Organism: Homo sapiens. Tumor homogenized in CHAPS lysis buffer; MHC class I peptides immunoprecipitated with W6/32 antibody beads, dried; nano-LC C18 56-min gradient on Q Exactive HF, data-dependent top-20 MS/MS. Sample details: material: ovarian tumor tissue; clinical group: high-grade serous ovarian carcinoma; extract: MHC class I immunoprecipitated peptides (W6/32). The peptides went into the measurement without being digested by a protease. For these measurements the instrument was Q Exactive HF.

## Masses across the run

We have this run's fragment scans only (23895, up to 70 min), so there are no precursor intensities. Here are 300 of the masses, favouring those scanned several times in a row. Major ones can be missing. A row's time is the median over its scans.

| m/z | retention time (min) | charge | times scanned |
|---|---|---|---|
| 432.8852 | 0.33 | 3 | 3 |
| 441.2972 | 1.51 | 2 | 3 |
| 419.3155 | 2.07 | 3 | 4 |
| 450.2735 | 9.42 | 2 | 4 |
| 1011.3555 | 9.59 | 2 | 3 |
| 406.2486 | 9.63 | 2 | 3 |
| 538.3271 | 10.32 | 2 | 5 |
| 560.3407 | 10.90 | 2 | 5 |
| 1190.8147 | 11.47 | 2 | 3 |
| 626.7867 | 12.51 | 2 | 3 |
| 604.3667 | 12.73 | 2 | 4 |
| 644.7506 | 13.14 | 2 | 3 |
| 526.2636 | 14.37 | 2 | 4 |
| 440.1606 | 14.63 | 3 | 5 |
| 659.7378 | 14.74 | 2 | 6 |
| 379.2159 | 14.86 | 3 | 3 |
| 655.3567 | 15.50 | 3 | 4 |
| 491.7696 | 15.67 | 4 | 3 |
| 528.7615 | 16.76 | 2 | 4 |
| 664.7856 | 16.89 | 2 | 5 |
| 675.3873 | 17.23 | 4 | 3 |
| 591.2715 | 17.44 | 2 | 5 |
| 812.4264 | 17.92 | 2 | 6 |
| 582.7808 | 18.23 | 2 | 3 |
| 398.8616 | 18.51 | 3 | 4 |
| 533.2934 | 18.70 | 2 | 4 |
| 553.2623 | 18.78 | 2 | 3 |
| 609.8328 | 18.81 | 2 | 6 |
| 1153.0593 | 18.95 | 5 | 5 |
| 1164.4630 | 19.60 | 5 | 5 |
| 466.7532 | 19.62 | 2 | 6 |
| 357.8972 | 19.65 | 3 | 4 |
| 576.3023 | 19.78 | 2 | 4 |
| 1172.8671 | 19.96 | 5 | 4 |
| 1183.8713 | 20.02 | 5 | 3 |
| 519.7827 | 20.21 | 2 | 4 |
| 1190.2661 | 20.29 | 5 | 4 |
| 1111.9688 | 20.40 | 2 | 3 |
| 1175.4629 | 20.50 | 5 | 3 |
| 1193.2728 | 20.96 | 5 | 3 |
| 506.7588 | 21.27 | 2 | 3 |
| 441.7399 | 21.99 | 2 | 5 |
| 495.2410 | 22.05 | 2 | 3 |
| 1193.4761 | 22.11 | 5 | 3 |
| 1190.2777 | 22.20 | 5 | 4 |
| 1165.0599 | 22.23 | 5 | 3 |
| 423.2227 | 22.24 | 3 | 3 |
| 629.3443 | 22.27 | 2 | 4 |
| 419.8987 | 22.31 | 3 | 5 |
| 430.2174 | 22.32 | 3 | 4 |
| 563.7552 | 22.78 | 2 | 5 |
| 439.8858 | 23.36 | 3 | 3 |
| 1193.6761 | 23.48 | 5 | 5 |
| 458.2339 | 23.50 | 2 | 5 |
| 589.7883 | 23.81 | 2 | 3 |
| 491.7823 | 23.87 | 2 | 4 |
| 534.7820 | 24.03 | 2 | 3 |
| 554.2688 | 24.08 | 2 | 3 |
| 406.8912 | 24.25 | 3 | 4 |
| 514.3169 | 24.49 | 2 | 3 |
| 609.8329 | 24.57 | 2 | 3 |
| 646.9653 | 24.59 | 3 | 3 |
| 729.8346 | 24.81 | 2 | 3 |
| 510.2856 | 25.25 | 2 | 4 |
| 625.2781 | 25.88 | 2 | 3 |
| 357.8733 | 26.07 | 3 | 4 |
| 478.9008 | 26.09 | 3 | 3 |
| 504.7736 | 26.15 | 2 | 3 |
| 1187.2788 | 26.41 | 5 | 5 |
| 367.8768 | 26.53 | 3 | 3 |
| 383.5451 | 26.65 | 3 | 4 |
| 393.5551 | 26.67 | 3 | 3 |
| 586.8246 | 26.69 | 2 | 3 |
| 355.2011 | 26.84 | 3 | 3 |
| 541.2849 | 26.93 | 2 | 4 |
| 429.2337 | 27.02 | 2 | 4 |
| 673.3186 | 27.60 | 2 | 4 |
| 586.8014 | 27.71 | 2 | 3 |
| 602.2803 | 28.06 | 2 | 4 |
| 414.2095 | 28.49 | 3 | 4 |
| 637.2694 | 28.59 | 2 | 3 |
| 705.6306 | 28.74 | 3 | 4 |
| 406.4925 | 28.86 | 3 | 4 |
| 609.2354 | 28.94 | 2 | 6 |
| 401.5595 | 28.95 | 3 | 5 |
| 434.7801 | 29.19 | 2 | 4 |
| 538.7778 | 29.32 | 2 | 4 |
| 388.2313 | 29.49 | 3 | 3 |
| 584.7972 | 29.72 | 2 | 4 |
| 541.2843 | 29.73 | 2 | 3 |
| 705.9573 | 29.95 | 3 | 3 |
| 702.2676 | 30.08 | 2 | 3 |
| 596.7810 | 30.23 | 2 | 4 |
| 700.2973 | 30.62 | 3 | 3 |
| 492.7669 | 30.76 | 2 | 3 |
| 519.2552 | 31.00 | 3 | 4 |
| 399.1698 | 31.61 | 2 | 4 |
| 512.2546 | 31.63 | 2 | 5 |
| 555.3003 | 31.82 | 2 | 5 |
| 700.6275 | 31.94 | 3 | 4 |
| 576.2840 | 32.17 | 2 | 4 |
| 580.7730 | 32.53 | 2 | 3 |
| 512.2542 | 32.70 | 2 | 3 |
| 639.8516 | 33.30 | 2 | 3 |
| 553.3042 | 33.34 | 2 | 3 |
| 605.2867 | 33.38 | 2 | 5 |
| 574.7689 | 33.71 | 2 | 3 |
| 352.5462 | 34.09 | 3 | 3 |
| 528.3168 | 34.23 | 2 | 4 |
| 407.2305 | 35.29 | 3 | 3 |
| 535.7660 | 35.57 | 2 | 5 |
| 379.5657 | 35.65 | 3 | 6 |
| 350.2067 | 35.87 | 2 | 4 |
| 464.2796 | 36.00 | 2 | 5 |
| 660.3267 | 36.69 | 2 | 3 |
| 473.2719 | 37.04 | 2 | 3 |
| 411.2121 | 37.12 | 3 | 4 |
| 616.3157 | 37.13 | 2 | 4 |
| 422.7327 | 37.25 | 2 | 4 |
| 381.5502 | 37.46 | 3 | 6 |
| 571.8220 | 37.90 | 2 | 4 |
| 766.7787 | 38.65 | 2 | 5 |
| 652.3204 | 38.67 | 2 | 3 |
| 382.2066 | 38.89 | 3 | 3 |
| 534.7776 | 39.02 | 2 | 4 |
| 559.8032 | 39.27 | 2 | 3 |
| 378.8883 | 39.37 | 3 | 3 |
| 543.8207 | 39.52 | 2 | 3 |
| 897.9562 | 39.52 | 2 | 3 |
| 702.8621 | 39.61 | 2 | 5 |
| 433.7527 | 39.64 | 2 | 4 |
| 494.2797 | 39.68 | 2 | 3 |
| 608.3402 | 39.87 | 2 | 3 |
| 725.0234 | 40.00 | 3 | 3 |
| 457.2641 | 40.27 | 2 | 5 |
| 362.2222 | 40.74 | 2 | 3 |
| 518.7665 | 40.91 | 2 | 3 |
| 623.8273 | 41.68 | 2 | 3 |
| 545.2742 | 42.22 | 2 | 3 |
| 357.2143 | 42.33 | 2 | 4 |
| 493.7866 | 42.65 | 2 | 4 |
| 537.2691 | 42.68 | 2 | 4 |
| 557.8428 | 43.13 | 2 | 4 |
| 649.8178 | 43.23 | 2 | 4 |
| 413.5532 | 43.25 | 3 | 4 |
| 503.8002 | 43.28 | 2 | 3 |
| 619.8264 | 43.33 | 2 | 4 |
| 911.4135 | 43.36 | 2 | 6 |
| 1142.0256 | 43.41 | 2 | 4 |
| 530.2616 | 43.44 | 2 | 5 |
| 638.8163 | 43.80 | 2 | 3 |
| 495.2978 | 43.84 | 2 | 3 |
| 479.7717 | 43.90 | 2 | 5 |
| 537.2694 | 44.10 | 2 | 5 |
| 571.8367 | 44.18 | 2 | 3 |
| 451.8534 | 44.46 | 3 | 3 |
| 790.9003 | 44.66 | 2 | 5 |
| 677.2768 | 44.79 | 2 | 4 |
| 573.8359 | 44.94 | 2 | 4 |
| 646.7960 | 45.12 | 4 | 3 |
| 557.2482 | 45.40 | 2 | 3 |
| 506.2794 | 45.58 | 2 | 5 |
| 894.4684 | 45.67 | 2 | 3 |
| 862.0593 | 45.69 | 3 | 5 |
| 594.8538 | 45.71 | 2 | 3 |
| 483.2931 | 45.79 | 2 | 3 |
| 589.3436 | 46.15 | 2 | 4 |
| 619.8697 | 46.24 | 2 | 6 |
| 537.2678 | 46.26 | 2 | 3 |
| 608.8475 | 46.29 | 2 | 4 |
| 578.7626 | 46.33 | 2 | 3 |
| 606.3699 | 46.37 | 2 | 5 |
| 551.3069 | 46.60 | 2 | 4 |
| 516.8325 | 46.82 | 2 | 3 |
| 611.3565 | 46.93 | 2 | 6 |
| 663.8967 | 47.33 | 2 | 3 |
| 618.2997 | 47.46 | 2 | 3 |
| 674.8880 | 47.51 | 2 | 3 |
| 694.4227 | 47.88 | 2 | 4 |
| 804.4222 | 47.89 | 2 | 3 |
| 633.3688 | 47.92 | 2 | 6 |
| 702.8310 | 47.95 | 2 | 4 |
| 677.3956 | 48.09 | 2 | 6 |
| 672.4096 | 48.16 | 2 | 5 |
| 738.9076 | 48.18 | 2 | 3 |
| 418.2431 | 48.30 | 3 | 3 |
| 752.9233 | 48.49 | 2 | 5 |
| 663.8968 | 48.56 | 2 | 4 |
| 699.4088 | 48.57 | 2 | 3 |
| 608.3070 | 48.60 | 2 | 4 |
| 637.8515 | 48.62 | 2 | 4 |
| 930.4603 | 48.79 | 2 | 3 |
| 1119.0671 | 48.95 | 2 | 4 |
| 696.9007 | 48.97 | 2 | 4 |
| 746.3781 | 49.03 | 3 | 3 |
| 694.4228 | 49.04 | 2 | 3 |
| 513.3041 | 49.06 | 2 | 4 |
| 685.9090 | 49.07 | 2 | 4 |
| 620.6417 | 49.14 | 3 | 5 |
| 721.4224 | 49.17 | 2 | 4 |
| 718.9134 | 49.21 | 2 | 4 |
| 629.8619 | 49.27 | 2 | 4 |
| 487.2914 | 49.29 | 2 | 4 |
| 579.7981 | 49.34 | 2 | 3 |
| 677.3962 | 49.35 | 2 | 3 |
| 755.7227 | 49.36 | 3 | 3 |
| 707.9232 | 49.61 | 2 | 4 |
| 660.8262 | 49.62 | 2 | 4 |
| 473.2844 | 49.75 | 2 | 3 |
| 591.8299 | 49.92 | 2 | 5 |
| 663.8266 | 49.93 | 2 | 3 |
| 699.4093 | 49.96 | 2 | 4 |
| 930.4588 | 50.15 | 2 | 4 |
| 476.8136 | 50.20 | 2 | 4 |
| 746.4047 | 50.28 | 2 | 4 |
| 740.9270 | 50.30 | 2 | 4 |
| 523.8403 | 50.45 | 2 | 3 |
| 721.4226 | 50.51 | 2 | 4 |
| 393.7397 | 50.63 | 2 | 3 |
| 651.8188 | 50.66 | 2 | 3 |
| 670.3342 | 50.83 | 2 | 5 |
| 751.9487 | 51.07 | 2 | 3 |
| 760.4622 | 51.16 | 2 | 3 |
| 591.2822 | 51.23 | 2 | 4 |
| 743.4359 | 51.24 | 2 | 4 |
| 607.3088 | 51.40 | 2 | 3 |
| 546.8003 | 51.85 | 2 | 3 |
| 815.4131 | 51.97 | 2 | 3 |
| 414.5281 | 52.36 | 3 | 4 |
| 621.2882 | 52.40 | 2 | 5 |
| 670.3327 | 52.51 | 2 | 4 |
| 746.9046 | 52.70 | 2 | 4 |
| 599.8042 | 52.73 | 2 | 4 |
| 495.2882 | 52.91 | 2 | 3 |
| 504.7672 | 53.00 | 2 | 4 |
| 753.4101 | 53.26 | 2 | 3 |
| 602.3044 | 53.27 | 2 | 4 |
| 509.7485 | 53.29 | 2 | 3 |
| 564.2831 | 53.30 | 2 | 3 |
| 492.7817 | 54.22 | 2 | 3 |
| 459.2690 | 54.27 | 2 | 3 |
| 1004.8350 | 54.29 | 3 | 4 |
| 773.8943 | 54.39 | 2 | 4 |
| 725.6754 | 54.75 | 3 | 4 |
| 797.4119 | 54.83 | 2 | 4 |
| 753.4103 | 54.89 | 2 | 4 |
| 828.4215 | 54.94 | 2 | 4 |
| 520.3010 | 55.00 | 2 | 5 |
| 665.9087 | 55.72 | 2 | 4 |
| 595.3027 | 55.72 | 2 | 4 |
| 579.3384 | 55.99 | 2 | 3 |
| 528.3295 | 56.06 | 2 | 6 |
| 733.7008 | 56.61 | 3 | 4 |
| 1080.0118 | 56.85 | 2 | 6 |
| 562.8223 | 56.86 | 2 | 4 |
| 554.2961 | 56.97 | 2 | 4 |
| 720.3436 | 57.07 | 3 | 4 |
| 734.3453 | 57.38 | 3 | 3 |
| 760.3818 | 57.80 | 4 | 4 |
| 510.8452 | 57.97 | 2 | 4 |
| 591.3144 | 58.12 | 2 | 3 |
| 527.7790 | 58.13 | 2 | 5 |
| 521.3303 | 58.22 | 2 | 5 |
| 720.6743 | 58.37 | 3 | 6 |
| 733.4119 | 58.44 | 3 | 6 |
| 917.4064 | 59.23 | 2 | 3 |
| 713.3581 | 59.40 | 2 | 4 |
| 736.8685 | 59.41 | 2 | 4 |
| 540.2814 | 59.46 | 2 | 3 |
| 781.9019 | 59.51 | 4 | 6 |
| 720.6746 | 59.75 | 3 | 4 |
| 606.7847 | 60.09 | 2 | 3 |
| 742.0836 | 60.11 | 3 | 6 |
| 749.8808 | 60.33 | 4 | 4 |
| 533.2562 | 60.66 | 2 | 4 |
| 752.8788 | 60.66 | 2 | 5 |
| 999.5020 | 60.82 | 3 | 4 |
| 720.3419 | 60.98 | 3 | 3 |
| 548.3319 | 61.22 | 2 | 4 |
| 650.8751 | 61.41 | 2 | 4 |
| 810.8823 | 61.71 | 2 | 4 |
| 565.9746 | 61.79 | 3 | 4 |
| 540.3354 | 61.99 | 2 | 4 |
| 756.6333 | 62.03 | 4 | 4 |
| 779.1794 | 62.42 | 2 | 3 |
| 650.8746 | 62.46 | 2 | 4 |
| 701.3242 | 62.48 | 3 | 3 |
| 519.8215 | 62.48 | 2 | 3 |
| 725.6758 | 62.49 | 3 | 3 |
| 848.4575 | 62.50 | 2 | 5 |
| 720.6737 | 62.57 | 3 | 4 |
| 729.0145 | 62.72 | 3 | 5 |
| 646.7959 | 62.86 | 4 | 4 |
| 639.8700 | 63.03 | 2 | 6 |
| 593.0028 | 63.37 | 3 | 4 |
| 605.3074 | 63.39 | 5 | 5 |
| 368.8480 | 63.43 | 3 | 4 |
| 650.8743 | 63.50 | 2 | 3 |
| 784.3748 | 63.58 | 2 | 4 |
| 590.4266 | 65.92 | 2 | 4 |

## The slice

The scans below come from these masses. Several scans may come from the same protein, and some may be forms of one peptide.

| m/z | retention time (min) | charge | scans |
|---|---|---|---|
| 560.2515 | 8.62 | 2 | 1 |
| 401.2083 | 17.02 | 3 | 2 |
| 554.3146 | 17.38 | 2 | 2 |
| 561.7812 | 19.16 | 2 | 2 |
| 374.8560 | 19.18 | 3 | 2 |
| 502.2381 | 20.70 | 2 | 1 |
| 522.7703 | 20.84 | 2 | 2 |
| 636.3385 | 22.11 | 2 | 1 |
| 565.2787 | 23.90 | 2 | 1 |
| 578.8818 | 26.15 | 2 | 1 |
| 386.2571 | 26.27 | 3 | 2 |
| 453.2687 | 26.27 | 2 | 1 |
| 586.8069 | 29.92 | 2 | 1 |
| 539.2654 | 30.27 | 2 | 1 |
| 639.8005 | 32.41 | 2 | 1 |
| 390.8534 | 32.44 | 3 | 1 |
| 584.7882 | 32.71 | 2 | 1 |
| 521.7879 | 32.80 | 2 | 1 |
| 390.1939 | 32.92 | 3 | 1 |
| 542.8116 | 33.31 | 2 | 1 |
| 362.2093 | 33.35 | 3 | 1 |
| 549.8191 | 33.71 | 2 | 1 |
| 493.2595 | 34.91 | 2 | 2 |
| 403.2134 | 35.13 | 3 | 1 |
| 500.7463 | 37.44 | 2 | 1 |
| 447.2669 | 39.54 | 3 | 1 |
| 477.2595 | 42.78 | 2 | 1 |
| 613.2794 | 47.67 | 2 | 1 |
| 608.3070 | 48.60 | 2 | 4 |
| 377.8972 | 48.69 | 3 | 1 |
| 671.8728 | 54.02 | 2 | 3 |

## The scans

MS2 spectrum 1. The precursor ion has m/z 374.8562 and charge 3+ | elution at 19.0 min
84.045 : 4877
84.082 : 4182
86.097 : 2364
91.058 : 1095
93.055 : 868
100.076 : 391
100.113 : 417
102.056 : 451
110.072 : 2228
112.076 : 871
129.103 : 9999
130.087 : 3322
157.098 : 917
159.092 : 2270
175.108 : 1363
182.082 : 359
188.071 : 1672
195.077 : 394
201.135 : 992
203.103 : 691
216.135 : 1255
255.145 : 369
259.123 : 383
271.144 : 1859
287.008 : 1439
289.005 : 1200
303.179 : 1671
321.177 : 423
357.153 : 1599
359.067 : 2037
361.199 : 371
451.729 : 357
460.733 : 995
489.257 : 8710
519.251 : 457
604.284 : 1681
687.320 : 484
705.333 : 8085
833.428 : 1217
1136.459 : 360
Plausible peptides:
1. TTSKTDQRW [very strong, 99%]
From: Double-strand break repair protein MRE11 (MRE11, P49959)
Explained peaks: Q-NH3 immonium 84.045, K-NH3 immonium 84.082, W immonium 159.092, a2 175.108, b2 203.103, y2 361.199, y7-H2O^2 451.729, y7^2 460.733, y3 489.257, y4 604.284, y5-H2O 687.320, y5 705.333, y6 833.428

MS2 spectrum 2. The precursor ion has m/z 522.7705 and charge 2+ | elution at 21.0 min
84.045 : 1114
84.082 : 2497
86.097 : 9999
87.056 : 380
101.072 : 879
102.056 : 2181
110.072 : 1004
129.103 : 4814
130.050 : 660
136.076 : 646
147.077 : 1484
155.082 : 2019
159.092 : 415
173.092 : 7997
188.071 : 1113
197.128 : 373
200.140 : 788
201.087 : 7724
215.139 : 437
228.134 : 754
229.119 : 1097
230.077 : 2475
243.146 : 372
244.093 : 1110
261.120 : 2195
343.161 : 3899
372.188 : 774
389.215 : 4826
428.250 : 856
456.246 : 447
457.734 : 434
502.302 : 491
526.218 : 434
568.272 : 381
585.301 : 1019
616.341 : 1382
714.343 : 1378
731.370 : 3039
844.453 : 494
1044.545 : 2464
Plausible peptides:
1. AEIDNIKNQ [very strong, 99%]
From: Keratin, type II cytoskeletal 7 (KRT7, P08729) (or a close relative)
Explained peaks: E-H2O immonium 84.045, K-NH3 immonium 84.082, L/I immonium 86.097, N immonium 87.056, Q immonium 101.072, E immonium 102.056, y1-NH3 130.050, y1 147.077, a2 173.092, internal NI-CO 200.140, b2 201.087, internal NI 228.134, internal ID 229.119, internal DN 230.077, internal KN 243.146, y2-NH3 244.093, y2 261.120, internal IDN 343.161, y3-NH3 372.188, y3 389.215, internal IDNI 456.246, y4 502.302, b5-NH3 526.218, y5 616.341, y6-NH3 714.343, y6 731.370, y7 844.453

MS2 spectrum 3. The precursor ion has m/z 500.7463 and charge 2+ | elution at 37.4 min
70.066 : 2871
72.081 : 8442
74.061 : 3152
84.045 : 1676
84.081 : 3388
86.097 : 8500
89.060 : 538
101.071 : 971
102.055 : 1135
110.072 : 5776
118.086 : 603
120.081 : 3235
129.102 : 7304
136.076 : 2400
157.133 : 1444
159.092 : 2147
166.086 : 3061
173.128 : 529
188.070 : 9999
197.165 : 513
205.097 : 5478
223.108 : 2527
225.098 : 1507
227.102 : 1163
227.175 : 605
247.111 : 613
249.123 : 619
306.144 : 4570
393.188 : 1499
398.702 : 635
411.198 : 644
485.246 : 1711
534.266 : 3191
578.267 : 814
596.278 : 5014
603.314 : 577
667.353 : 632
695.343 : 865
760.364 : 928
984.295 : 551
Plausible peptides:
1. HSSVGQVTW [very strong, 99%]
From: Microtubule-associated serine/threonine-protein kinase 2 (MAST2, Q6P0Q8)
Explained peaks: V immonium 72.081, T immonium 74.061, Q-NH3 immonium 84.045, Q immonium 101.071, H immonium 110.072, W immonium 159.092, y1 205.097, b2 225.098, y2 306.144, b4-H2O 393.188, b8^2 398.702, b4 411.198, b6-H2O 578.267, b6 596.278, a7 667.353, b7 695.343

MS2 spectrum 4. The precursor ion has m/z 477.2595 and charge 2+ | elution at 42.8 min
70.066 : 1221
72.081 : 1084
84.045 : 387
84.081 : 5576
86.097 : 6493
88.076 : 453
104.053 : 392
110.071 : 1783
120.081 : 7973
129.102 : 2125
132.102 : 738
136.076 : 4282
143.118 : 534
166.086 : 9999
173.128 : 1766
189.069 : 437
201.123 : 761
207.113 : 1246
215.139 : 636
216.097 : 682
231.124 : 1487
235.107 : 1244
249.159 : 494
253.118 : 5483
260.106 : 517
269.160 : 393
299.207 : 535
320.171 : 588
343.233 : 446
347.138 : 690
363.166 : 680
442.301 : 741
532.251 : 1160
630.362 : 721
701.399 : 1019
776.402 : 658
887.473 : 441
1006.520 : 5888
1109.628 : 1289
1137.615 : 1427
Plausible peptides:
1. KTIVMGASF [very strong, 99%]
From: Transaldolase (TALDO1, P37837)
Explained peaks: V immonium 72.081, K-NH3 immonium 84.081, L/I immonium 86.097, M immonium 104.053, F immonium 120.081, y1 166.086, internal MG 189.069, internal TI 215.139, internal GAS 216.097, y2-H2O 235.107, y2 253.118, internal MGA 260.106, b3 343.233, internal MGAS 347.138, y4-H2O 363.166, b4 442.301, b6 630.362, b7 701.399

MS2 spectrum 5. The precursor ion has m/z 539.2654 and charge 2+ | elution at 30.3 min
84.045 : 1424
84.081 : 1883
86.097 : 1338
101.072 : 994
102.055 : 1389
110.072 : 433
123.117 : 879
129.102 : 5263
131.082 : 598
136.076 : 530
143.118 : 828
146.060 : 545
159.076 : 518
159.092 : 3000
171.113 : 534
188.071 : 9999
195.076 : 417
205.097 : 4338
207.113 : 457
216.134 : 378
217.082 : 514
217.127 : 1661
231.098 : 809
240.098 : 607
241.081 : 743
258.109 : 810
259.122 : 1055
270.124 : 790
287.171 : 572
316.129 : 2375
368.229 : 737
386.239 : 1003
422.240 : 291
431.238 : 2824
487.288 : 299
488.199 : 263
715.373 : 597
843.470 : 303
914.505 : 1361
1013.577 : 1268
Plausible peptides:
1. ASKVTEQEW [very strong, 99%]
From: Clathrin light chain B (CLTB, P09497)
Explained peaks: E-H2O immonium 84.045, K-NH3 immonium 84.081, Q immonium 101.072, E immonium 102.055, a2 131.082, b2 159.076, W immonium 159.092, y1 205.097, b3 287.171, y2-H2O 316.129, b4-H2O 368.229, b4 386.239, b5 487.288, internal TEQE 488.199

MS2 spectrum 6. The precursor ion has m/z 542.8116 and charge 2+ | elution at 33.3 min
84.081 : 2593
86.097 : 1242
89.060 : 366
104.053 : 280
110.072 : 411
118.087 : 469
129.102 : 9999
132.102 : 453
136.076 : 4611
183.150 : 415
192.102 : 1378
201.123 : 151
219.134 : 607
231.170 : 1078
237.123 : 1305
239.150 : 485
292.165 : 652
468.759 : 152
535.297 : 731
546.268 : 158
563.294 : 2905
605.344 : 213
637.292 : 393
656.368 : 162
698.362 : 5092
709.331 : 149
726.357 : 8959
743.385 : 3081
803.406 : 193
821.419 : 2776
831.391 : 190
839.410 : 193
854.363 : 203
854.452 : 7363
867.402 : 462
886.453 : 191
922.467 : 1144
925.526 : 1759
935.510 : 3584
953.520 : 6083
Plausible peptides:
1. VRSGYYKVL [very strong, 98%]
From: Large ribosomal subunit protein uL15 (RPL27A, P46776)
Explained peaks: K-NH3 immonium 84.081, L/I immonium 86.097, y1 132.102, Y immonium 136.076, y2 231.170, b2-NH3 239.150, internal YK 292.165, a5 535.297, b5-NH3 546.268, b5 563.294, a6 698.362, b6-NH3 709.331, b6 726.357, b7 854.452, a8 925.526, b8-H2O 935.510, b8 953.520
Probable second peptide in the scan: YTTDRVMTV, charge 2, m/z 543.27; its peaks: y1 118.087, y2 219.134, y5 605.344, b5 637.292, y7 821.419, b7 867.402, y8 922.467

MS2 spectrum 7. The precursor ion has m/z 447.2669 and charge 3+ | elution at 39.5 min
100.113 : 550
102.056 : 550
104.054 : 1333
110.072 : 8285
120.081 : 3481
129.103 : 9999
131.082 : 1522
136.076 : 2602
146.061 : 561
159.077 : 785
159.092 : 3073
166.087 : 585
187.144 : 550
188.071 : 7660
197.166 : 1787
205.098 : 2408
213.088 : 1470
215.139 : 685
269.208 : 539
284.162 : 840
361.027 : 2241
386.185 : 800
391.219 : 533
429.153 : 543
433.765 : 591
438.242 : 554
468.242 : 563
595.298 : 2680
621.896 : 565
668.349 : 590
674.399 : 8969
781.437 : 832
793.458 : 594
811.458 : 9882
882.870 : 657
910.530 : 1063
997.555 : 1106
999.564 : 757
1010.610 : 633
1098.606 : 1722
Plausible peptides:
1. KITSVHSRIIW [very strong, 99%]
From: Elongator complex protein 2 (ELP2, Q6IA86)
Explained peaks: H immonium 110.072, W immonium 159.092, internal IT-CO 187.144, y1 205.098, internal IT 215.139, y5 674.399, y6 811.458, y7 910.530, y8 997.555, y9 1098.606

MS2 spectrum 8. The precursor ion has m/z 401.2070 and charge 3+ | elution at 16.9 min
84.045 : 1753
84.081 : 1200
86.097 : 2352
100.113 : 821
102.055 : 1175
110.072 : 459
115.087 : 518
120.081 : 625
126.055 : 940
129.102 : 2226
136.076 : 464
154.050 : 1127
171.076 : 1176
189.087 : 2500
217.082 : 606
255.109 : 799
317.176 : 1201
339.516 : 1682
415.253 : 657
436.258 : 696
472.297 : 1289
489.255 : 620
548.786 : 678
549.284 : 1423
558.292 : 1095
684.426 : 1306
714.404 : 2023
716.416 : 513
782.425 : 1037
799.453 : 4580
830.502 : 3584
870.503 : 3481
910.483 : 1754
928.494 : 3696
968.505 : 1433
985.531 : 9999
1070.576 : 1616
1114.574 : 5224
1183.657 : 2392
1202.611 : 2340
Plausible peptides:
1. SEDRPKQRW [very strong, 99%]
From: Chromosome-associated kinesin KIF4A (KIF4A, O95239)
Explained peaks: E-H2O immonium 84.045, K-NH3 immonium 84.081, E immonium 102.055, a2 189.087, b2 217.082, y3 489.255, y8-H2O^2 548.786, y5 714.404, y6 870.503, y7-NH3 968.505, y7 985.531, y8 1114.574

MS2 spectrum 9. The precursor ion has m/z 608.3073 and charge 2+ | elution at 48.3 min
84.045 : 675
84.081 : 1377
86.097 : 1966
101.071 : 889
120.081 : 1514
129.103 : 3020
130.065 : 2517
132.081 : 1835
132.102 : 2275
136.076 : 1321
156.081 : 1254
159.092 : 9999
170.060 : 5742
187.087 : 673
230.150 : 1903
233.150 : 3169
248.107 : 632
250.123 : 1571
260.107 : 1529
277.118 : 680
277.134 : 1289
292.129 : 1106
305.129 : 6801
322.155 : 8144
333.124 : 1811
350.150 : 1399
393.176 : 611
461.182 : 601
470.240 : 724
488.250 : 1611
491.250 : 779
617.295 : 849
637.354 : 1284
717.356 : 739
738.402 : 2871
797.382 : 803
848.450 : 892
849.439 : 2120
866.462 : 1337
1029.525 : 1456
Plausible peptides:
1. WYQTKFETL [very strong, 99%]
From: Keratin, type II cytoskeletal 7 (KRT7, P08729) (or a close relative)
Explained peaks: E-H2O immonium 84.045, K-NH3 immonium 84.081, L/I immonium 86.097, Q immonium 101.071, F immonium 120.081, y1 132.102, Y immonium 136.076, W immonium 159.092, internal TK 230.150, y2 233.150, internal FE 277.118, internal YQ 292.129, a2 322.155, b2 350.150, internal YQT 393.176, b3-NH3 461.182, y4-H2O 491.250, y5 637.354, y6 738.402, y7-H2O 848.450, y7-NH3 849.439, y7 866.462, y8 1029.525

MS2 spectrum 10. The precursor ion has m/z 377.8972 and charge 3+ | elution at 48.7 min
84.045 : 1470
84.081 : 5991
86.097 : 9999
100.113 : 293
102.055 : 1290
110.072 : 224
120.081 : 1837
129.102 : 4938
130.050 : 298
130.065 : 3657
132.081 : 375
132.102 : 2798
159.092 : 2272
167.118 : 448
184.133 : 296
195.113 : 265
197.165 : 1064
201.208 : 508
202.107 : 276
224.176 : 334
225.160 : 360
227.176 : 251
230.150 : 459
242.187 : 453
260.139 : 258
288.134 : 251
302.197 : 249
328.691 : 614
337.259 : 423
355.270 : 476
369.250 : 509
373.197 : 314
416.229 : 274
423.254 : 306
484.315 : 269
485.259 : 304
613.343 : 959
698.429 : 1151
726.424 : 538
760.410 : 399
Plausible peptides:
1. KLLETKWTL [very strong, 99%]
From: Keratin, type II cytoskeletal 7 (KRT7, P08729) (or a close relative)
Explained peaks: E-H2O immonium 84.045, K-NH3 immonium 84.081, L/I immonium 86.097, E immonium 102.055, y1 132.102, W immonium 159.092, b2-H2O 224.176, b2-NH3 225.160, b2 242.187, b3-H2O 337.259, b3 355.270, internal TKW 416.229, b4 484.315

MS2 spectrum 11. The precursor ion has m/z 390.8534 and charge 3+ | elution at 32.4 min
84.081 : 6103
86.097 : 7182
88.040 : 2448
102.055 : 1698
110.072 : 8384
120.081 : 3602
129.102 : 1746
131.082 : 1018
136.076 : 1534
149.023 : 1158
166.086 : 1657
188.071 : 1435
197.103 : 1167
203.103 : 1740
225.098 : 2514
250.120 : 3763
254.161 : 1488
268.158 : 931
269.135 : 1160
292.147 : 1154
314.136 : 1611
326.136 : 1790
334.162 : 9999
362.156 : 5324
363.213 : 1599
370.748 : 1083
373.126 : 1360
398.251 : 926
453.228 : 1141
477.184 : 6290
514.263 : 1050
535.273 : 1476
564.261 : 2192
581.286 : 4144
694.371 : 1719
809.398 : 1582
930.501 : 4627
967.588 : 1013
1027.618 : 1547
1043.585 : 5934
Plausible peptides:
1. HSHDLQRMF [very strong, 99%]
From: Nuclear autoantigen Sp-100 (SP100, P23497)
Explained peaks: L/I immonium 86.097, D immonium 88.040, H immonium 110.072, F immonium 120.081, y1 166.086, a2 197.103, b2 225.098, a3 334.162, b3 362.156, internal LQR 398.251, y3 453.228, b4 477.184, y4-NH3 564.261, y4 581.286, y5 694.371, y6 809.398

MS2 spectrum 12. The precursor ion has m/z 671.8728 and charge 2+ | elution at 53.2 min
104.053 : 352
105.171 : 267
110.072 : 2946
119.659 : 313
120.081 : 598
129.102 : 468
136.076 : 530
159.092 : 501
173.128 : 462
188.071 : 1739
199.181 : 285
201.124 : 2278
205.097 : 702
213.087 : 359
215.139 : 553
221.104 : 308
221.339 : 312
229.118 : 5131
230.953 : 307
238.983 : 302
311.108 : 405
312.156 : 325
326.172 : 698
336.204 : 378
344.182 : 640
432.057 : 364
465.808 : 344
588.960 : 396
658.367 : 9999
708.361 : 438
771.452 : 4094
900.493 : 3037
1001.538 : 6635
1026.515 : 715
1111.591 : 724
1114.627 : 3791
Plausible peptides:
1. VEITELPVRTW [very strong, 99%]
From: DNA topoisomerase 2-beta (TOP2B, Q02880)
Explained peaks: W immonium 159.092, a2 201.124, y1 205.097, internal IT 215.139, b2 229.118, internal EIT-H2O 326.172, internal EIT 344.182, y5 658.367, y6 771.452, y7 900.493, y8 1001.538, y9 1114.627

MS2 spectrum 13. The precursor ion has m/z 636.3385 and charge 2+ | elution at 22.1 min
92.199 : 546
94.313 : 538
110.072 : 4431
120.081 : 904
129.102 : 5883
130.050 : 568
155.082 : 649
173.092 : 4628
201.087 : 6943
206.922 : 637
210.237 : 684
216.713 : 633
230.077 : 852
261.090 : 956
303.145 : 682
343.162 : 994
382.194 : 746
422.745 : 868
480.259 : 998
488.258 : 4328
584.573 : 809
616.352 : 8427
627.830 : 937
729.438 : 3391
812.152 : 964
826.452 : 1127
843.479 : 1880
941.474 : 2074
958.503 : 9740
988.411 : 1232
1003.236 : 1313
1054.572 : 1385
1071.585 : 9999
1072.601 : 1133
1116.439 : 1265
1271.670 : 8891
Compared with scan 2, the neutral mass is about 227.14 Da heavier. Recurring here: that scan's b2. Moved by the same mass: scan 2's y2 to 488.258 (y4 here), y3 to 616.352 (y5 here), y4 to 729.438 (y6 here), y5 to 843.479 (y7 here), y6 to 958.503 (y8 here).
Plausible peptides:
1. AEIDNIKNQRA [very strong, 99%]
From: Keratin, type II cytoskeletal 7 (KRT7, P08729) (or a close relative)
Explained peaks: a2 173.092, b2 201.087, internal DN 230.077, internal IDN 343.162, y4 488.258, y5 616.352, precursor-NH3^2 627.830, y6 729.438, y7-NH3 826.452, y7 843.479, y8-NH3 941.474, y8 958.503, y9-NH3 1054.572, y9 1071.585, precursor 1271.670

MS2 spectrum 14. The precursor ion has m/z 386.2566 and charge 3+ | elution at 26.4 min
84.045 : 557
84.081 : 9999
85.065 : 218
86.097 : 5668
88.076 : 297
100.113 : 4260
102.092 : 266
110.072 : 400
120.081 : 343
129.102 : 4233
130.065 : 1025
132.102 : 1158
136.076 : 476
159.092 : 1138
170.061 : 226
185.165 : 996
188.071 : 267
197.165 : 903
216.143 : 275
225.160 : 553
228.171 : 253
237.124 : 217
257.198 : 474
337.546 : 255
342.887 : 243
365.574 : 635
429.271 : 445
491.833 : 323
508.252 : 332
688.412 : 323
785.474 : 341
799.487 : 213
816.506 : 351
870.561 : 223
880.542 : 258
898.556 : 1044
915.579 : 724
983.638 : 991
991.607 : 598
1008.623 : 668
Plausible peptides:
1. KLVKKKWNL [very strong, 99%]
From: Probable ATP-dependent RNA helicase DDX5 (DDX5, P17844)
Explained peaks: K-NH3 immonium 84.081, L/I immonium 86.097, y1 132.102, W immonium 159.092, b2-NH3 225.160, y5 688.412, y6-NH3 799.487, y6 816.506, y7-NH3 898.556, y7 915.579, b8-NH3 1008.623

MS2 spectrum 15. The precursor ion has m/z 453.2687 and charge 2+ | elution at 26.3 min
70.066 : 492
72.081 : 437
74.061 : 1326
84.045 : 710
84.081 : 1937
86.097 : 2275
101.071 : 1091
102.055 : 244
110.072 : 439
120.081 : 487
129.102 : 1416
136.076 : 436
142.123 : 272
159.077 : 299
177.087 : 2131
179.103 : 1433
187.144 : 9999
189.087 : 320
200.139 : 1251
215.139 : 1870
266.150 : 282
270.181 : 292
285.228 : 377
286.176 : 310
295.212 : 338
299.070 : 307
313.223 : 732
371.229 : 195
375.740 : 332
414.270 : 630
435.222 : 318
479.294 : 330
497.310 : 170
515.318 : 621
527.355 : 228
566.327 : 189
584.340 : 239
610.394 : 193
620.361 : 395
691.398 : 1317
Plausible peptides:
1. TLAKITTSA [very strong, 99%]
From: Mucin-20 (MUC20, Q8N307)
Explained peaks: a1 74.061, K-NH3 immonium 84.081, L/I immonium 86.097, y2-H2O 159.077, y2 177.087, a2 187.144, internal TS 189.087, internal AK 200.139, b2 215.139, b3 286.176, internal LAK 313.223, b4 414.270, b5 527.355, b6-H2O 610.394, y6 620.361, y7 691.398

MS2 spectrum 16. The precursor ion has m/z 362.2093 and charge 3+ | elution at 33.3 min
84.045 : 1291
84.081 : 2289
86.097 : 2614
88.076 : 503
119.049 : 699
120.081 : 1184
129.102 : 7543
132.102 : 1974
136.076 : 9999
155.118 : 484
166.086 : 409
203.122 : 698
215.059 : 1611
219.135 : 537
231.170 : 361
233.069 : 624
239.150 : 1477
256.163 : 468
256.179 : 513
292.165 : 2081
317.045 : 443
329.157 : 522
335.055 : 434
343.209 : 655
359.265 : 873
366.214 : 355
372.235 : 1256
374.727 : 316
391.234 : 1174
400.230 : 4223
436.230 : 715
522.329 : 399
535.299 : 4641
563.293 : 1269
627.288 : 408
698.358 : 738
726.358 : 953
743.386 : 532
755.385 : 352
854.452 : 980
The same neutral mass as scan 6, at another charge and at about the same time. Shared peaks include that scan's b5, b6, b7, y1 and y2.
Plausible peptides:
1. VRSGYYKVL [very strong, 99%]
From: Large ribosomal subunit protein uL15 (RPL27A, P46776)
Explained peaks: K-NH3 immonium 84.081, L/I immonium 86.097, b2-NH3^2 120.081, y1 132.102, Y immonium 136.076, y2 231.170, b2-NH3 239.150, b2 256.179, internal YK 292.165, b3 343.209, y3 359.265, a4 372.235, internal YKV 391.234, b4 400.230, y4 522.329, a5 535.299, b5 563.293, a6 698.358, b6 726.358, b7 854.452

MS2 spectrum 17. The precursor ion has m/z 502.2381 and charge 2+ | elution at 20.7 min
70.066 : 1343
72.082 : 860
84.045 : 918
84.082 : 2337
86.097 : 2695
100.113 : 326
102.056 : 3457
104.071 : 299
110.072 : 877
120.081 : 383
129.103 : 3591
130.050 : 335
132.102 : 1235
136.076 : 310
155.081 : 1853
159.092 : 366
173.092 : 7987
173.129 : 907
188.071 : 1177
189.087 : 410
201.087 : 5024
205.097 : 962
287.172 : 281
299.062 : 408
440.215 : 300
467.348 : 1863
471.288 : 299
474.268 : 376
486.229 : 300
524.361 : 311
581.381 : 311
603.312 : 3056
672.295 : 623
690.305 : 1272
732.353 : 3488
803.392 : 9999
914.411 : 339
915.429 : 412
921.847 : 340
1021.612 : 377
Plausible peptides:
1. AEAEERGEL [strong, 95%]
From: Keratin, type II cytoskeletal 7 (KRT7, P08729) (or a close relative)
Explained peaks: E-H2O immonium 84.045, L/I immonium 86.097, E immonium 102.056, y1 132.102, a2 173.092, b2 201.087, y4 474.268, internal AEER 486.229, y5 603.312, y6 732.353, y7 803.392

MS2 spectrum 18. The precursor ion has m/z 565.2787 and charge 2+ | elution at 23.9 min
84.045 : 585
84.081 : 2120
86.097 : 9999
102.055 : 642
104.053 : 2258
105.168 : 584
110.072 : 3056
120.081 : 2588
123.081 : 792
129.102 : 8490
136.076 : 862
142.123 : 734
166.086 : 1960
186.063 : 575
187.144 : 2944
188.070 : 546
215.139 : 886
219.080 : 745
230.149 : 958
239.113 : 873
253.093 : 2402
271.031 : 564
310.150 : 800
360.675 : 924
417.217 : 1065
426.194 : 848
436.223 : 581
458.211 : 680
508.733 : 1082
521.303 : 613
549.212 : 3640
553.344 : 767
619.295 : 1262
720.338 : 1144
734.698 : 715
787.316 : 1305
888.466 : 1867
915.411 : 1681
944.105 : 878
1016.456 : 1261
Plausible peptides:
1. LTKTHHDMF [strong, 95%]
From: Hypoxia-inducible factor 1-alpha (HIF1A, Q16665)
Explained peaks: K-NH3 immonium 84.081, L/I immonium 86.097, M immonium 104.053, H immonium 110.072, F immonium 120.081, y1 166.086, a2 187.144, b2 215.139, internal TK 230.149, internal TH 239.113, internal HD 253.093, b7^2 417.217, y7^2 458.211, y8^2 508.733, y4 549.212, y6 787.316, y7 915.411, y8 1016.456

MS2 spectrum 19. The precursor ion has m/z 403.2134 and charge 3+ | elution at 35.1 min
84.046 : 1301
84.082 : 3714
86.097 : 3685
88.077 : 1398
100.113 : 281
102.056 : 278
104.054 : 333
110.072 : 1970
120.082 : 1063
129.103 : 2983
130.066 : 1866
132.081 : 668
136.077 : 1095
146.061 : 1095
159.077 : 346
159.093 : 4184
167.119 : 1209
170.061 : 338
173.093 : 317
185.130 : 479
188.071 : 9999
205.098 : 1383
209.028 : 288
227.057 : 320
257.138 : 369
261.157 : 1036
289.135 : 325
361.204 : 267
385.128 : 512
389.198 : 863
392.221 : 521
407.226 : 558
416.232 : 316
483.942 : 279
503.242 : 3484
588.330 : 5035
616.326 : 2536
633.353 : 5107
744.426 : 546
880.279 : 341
Plausible peptides:
1. RTMNIKSATW [very strong, 99%]
From: Hypoxia-inducible factor 1-alpha (HIF1A, Q16665)
Explained peaks: K-NH3 immonium 84.082, L/I immonium 86.097, M immonium 104.054, W immonium 159.093, y1 205.098, a3 361.204, b3 389.198, b7-H2O^2 407.226, b7^2 416.232, b4 503.242, a5 588.330, b5 616.326, b6 744.426

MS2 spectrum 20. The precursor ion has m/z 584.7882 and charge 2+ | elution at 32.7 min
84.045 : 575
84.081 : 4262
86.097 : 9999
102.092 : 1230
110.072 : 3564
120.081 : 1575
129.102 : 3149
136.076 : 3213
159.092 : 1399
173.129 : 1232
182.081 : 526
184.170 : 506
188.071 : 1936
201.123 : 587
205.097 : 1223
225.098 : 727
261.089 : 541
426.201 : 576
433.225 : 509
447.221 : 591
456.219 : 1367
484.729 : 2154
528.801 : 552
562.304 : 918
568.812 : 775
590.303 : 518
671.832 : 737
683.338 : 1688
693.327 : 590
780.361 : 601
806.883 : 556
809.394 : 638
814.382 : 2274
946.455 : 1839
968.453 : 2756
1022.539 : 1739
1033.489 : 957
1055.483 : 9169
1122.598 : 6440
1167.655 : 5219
Plausible peptides:
1. ISGPMNRHAW [very strong, 99%]
From: Uroplakin-1b (UPK1B, O75841)
Explained peaks: L/I immonium 86.097, H immonium 110.072, W immonium 159.092, a2 173.129, b2 201.123, y1 205.097, b8^2 447.221, y7^2 456.219, y8^2 484.729, y5 683.338, y6 814.382, y8 968.453, y9 1055.483

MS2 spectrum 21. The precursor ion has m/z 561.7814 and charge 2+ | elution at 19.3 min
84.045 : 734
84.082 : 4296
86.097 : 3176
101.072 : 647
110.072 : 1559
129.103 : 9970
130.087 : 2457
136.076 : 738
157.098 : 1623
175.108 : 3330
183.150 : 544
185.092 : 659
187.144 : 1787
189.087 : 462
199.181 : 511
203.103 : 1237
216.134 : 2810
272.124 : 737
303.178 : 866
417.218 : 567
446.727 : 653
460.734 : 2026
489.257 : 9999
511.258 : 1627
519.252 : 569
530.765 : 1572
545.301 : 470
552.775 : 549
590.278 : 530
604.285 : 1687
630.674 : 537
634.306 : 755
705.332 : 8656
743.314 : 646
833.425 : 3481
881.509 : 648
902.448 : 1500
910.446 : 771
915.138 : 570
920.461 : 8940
Same neutral mass as scan 1, in a different charge state and at about the same time. The peaks in common include scan 1's b2, y3, y4, y5, y6 and y7^2.
Plausible peptides:
1. TTSKTDQRW [very strong, 99%]
From: Double-strand break repair protein MRE11 (MRE11, P49959)
Explained peaks: Q-NH3 immonium 84.045, K-NH3 immonium 84.082, Q immonium 101.072, a2 175.108, b2-H2O 185.092, internal TS 189.087, b2 203.103, internal SK 216.134, b3-H2O 272.124, y6^2 417.218, y7^2 460.734, y3 489.257, y8^2 511.258, precursor-H2O^2 552.775, y4 604.285, b6 634.306, y5 705.332, y6 833.425, y7-H2O 902.448, y7 920.461

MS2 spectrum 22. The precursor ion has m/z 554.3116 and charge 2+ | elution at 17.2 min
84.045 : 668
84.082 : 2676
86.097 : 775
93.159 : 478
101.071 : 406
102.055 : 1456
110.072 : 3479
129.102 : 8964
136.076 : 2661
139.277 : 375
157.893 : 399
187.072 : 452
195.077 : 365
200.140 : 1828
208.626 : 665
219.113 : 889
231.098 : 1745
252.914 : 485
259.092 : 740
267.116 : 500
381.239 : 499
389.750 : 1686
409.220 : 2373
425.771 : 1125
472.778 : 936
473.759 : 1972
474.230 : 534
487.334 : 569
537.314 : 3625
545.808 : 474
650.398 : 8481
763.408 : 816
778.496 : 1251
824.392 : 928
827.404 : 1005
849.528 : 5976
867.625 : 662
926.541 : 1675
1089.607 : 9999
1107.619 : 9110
Plausible peptides:
1. EEAKLKARY [very strong, 99%]
From: cAMP-regulated phosphoprotein 19 (ARPP19, P56211)
Explained peaks: E-H2O immonium 84.045, K-NH3 immonium 84.082, L/I immonium 86.097, a1 102.055, Y immonium 136.076, a2 231.098, b2 259.092, y6-NH3^2 381.239, y6^2 389.750, y3 409.220, y4 537.314, y5 650.398, y6 778.496, y7 849.528, b8 926.541, precursor 1107.619

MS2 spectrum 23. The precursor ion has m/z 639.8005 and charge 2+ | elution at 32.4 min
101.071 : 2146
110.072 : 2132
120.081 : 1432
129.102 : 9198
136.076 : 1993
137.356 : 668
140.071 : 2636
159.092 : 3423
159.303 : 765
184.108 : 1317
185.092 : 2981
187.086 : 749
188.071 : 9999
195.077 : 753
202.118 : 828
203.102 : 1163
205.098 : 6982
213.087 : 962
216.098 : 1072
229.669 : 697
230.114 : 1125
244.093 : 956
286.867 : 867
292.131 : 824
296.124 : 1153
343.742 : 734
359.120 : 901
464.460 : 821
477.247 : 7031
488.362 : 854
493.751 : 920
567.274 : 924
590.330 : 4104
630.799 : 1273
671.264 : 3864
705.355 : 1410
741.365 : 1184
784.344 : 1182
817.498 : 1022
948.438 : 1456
Plausible peptides:
1. QTTNEDIKGSW [very strong, 99%]
From: Palmitoyltransferase ZDHHC9 (ZDHHC9, Q9Y397) (or a close relative)
Explained peaks: a1 101.071, W immonium 159.092, internal TT-H2O 185.092, y1-H2O 187.086, a2 202.118, internal TT 203.102, y1 205.098, b2-NH3 213.087, internal TN 216.098, b2 230.114, internal NE 244.093, y2 292.131, internal NED 359.120, y4 477.247, y5 590.330, precursor-H2O^2 630.799, b6-H2O 671.264, y6 705.355, b7-H2O 784.344, y8 948.438

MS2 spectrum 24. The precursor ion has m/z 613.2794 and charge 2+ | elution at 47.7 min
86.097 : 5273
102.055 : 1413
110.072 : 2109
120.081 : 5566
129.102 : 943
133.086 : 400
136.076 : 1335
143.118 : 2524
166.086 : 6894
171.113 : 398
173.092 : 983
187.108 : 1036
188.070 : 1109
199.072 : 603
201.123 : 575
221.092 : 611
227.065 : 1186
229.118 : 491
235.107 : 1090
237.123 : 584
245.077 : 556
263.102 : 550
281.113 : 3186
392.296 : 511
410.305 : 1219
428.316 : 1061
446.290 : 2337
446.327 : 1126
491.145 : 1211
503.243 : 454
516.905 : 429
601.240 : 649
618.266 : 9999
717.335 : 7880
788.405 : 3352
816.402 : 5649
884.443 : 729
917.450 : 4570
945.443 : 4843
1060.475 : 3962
Plausible peptides:
1. RSMQDVVEDF [very strong, 99%]
From: Keratin, type II cytoskeletal 7 (KRT7, P08729) (or a close relative)
Explained peaks: E immonium 102.055, F immonium 120.081, y1 166.086, internal VE-CO 201.123, internal ED-H2O 227.065, internal VE 229.118, internal ED 245.077, y2-H2O 263.102, y2 281.113, b4 503.243, b5-NH3 601.240, b5 618.266, b6 717.335, a7 788.405, b7 816.402, a8 917.450, b8 945.443, b9 1060.475

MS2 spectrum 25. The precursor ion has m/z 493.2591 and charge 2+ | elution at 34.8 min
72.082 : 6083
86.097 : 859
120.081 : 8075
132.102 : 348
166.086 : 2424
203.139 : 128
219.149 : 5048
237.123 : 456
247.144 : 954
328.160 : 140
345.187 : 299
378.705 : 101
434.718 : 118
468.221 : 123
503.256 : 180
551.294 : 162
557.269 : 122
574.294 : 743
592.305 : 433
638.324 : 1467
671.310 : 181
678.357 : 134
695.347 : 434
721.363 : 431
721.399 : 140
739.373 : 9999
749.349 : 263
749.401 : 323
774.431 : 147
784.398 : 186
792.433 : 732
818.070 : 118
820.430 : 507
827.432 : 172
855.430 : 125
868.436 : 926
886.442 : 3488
Plausible peptides:
1. VFTSRSAAF [very strong, 99%]
From: Keratin, type II cytoskeletal 7 (KRT7, P08729) (or a close relative)
Explained peaks: V immonium 72.082, F immonium 120.081, y1 166.086, a2 219.149, y2 237.123, b2 247.144, internal TSR 345.187, y8-H2O^2 434.718, y5 551.294, b5-NH3 574.294, y6 638.324, b6 678.357, y7-H2O 721.363, a7 721.399, y7 739.373, b7 749.401, a8 792.433, b8 820.430, y8-H2O 868.436, y8 886.442

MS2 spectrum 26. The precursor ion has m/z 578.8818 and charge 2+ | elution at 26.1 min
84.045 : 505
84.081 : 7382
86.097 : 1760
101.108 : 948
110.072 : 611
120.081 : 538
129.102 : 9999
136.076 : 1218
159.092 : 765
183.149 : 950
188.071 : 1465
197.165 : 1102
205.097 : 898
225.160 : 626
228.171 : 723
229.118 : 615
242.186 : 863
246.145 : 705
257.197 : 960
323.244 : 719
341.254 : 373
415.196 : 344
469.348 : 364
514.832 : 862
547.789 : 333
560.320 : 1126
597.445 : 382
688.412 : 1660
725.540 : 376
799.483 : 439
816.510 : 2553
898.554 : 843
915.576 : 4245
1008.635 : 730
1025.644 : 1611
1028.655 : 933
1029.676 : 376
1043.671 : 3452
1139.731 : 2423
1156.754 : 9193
The same neutral mass as scan 14, in a different charge state and at about the same time. The peaks in common include scan 14's y5, y6 and y7.
Plausible peptides:
1. KLVKKKWNL [very strong, 99%]
From: Probable ATP-dependent RNA helicase DDX5 (DDX5, P17844)
Explained peaks: K-NH3 immonium 84.081, L/I immonium 86.097, a1 101.108, W immonium 159.092, b2-NH3 225.160, y2-NH3 229.118, b2 242.186, y2 246.145, b3-H2O 323.244, b3 341.254, y3-NH3 415.196, b4 469.348, y8^2 514.832, y4 560.320, b5 597.445, y5 688.412, b6 725.540, y6-NH3 799.483, y6 816.510, y7-NH3 898.554, y7 915.576, b8-NH3 1008.635, y8 1028.655, precursor 1156.754

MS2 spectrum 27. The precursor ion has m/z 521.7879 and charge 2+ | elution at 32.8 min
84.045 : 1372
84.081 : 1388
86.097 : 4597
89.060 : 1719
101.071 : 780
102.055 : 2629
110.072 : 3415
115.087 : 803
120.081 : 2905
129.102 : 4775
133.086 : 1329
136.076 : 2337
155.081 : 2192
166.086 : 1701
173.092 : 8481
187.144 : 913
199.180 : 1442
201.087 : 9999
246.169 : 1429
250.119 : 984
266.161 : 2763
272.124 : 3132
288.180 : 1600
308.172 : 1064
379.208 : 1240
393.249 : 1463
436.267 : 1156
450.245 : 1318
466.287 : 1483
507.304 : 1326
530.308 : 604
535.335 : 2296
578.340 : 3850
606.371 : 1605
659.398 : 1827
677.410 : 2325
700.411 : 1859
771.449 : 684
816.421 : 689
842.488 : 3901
Plausible peptides:
1. AEAAGLHKVF [very strong, 99%]
From: DNA topoisomerase 2-beta (TOP2B, Q02880)
Explained peaks: E-H2O immonium 84.045, K-NH3 immonium 84.081, L/I immonium 86.097, E immonium 102.055, H immonium 110.072, F immonium 120.081, y1 166.086, a2 173.092, b2 201.087, internal HK 266.161, b3 272.124, internal GLH 308.172, internal AGLH 379.208, y3 393.249, internal GLHK 436.267, y4 530.308, y6 700.411, y7 771.449, y8 842.488

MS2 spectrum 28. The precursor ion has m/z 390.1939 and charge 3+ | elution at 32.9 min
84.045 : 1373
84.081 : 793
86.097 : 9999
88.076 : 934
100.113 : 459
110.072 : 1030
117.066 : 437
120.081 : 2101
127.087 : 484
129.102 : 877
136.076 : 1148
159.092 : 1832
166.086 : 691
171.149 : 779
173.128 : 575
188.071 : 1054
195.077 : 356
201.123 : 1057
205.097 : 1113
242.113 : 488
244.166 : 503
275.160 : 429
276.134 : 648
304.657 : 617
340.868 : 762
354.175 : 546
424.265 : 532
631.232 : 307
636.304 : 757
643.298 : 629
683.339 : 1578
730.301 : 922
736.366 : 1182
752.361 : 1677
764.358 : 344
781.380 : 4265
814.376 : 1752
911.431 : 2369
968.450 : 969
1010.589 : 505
The same neutral mass as scan 20, at another charge and at about the same time. Shared peaks include scan 20's b2, y1, y5, y6 and y8.
Plausible peptides:
1. ISGPMNRHAW [very strong, 99%]
From: Uroplakin-1b (UPK1B, O75841)
Explained peaks: L/I immonium 86.097, H immonium 110.072, W immonium 159.092, a2 173.128, b2 201.123, y1 205.097, internal SGP 242.113, y2 276.134, internal PMNRH 636.304, y5 683.339, y6 814.376, y7 911.431, y8 968.450

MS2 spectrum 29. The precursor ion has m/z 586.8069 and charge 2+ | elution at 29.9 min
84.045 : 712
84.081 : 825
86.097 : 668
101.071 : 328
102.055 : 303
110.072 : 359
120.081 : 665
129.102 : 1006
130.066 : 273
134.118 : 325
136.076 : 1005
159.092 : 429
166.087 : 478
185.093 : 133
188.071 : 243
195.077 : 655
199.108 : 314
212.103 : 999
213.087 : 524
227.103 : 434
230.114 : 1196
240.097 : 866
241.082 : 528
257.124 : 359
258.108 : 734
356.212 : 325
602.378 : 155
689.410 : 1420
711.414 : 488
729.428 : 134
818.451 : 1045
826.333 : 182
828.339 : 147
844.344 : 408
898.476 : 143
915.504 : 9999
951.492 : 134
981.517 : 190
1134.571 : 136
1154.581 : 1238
Plausible peptides:
1. QEPESIRKW [very strong, 99%]
From: Clathrin light chain B (CLTB, P09497)
Explained peaks: E-H2O immonium 84.045, K-NH3 immonium 84.081, L/I immonium 86.097, a1 101.071, E immonium 102.055, W immonium 159.092, internal EP-CO 199.108, internal EP 227.103, a2 230.114, b2-H2O 240.097, b2-NH3 241.082, b2 258.108, y4 602.378, y5 689.410, internal PESIRK 711.414, y6 818.451, y7-NH3 898.476, y7 915.504, b8-NH3 951.492

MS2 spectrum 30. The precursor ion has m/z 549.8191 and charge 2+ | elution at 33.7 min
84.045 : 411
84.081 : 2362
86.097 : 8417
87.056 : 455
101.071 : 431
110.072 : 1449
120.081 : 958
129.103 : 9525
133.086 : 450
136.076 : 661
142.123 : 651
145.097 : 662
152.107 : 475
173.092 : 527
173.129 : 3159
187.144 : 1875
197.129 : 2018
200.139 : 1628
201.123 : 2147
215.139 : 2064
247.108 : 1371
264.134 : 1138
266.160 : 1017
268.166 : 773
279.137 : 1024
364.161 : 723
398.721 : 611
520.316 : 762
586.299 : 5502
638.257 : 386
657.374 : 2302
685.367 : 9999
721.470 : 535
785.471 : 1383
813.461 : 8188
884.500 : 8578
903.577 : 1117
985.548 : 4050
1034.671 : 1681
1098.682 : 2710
Plausible peptides:
1. LTAKVFRTY [very strong, 99%]
From: DNA topoisomerase 1 (TOP1, P11387) (or a close relative)
Explained peaks: K-NH3 immonium 84.081, L/I immonium 86.097, F immonium 120.081, Y immonium 136.076, internal TA-CO 145.097, internal TA 173.092, a2 187.144, b2-H2O 197.129, internal AK 200.139, b2 215.139, b3-H2O 268.166, y6-NH3^2 398.721, y4 586.299, y5 685.367, y6 813.461, y7 884.500, y8 985.548

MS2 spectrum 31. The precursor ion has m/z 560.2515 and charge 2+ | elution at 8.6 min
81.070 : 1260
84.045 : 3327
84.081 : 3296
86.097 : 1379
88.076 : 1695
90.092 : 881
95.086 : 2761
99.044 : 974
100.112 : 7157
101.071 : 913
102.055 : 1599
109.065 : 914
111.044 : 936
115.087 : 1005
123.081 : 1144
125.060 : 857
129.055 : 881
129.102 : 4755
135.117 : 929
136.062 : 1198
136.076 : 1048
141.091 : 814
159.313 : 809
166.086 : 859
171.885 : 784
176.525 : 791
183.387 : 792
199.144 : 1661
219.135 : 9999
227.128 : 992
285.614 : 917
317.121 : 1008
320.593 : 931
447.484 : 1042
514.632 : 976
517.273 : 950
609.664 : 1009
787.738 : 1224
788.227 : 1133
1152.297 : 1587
Plausible peptides: not identified

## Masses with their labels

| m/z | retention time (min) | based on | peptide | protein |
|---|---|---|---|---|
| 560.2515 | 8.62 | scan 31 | no label | - |
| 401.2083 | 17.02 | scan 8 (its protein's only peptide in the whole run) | SEDRPKQRW | KIF4A (rests on one peptide) |
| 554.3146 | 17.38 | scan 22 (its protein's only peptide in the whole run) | EEAKLKARY | ARPP19 (rests on one peptide) |
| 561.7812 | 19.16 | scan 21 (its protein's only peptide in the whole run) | TTSKTDQRW | MRE11 (rests on one peptide) |
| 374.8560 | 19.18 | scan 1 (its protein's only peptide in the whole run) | TTSKTDQRW | MRE11 (rests on one peptide) |
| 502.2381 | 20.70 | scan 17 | AEAEERGEL | KRT7 (or a close relative) |
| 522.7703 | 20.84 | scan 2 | AEIDNIKNQ | KRT7 (or a close relative) |
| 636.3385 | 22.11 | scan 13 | AEIDNIKNQRA | KRT7 (or a close relative) |
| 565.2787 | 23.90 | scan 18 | LTKTHHDMF | HIF1A |
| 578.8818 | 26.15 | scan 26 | KLVKKKWNL | DDX5 |
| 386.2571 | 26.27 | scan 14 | KLVKKKWNL | DDX5 |
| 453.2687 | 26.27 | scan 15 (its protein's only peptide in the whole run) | TLAKITTSA | MUC20 (rests on one peptide) |
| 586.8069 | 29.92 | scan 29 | QEPESIRKW | CLTB |
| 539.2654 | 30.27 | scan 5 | ASKVTEQEW | CLTB |
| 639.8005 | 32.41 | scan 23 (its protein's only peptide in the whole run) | QTTNEDIKGSW | ZDHHC9 (or a close relative) (rests on one peptide) |
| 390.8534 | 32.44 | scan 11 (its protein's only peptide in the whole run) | HSHDLQRMF | SP100 (rests on one peptide) |
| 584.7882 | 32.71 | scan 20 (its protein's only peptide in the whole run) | ISGPMNRHAW | UPK1B (rests on one peptide) |
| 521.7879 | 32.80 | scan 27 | AEAAGLHKVF | TOP2B |
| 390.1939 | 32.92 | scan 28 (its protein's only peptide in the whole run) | ISGPMNRHAW | UPK1B (rests on one peptide) |
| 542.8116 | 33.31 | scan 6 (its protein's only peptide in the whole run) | VRSGYYKVL | RPL27A (rests on one peptide) |
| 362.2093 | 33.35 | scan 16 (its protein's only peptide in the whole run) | VRSGYYKVL | RPL27A (rests on one peptide) |
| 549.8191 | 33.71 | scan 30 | LTAKVFRTY | TOP1 (or a close relative) |
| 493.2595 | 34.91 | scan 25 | VFTSRSAAF | KRT7 (or a close relative) |
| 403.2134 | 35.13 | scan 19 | RTMNIKSATW | HIF1A |
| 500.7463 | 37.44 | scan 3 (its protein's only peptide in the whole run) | HSSVGQVTW | MAST2 (rests on one peptide) |
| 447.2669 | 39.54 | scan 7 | KITSVHSRIIW | ELP2 |
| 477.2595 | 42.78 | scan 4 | KTIVMGASF | TALDO1 |
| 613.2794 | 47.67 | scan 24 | RSMQDVVEDF | KRT7 (or a close relative) |
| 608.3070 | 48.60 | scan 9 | WYQTKFETL | KRT7 (or a close relative) |
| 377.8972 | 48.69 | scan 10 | KLLETKWTL | KRT7 (or a close relative) |
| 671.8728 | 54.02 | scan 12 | VEITELPVRTW | TOP2B |

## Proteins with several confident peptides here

- Scans 2, 9, 10, 13, 17, 24 and 25: 7 peptides of Keratin, type II cytoskeletal 7 (KRT7, P08729). These scans cover residues 9-17, 117-125, 167-176, 282-290, 320-330 and 337-345 of its 469 residues.
- Scans 5 and 29: 2 peptides of Clathrin light chain B (CLTB, P09497). These scans cover residues 98-106 and 120-128 of its 229 residues.
- Scans 12 and 27: 2 peptides of DNA topoisomerase 2-beta (TOP2B, Q02880). These scans cover residues 942-952 and 1001-1010 of its 1626 residues.
- Scans 18 and 19: 2 peptides of Hypoxia-inducible factor 1-alpha (HIF1A, Q16665). These scans cover residues 180-189 and 287-295 of its 826 residues.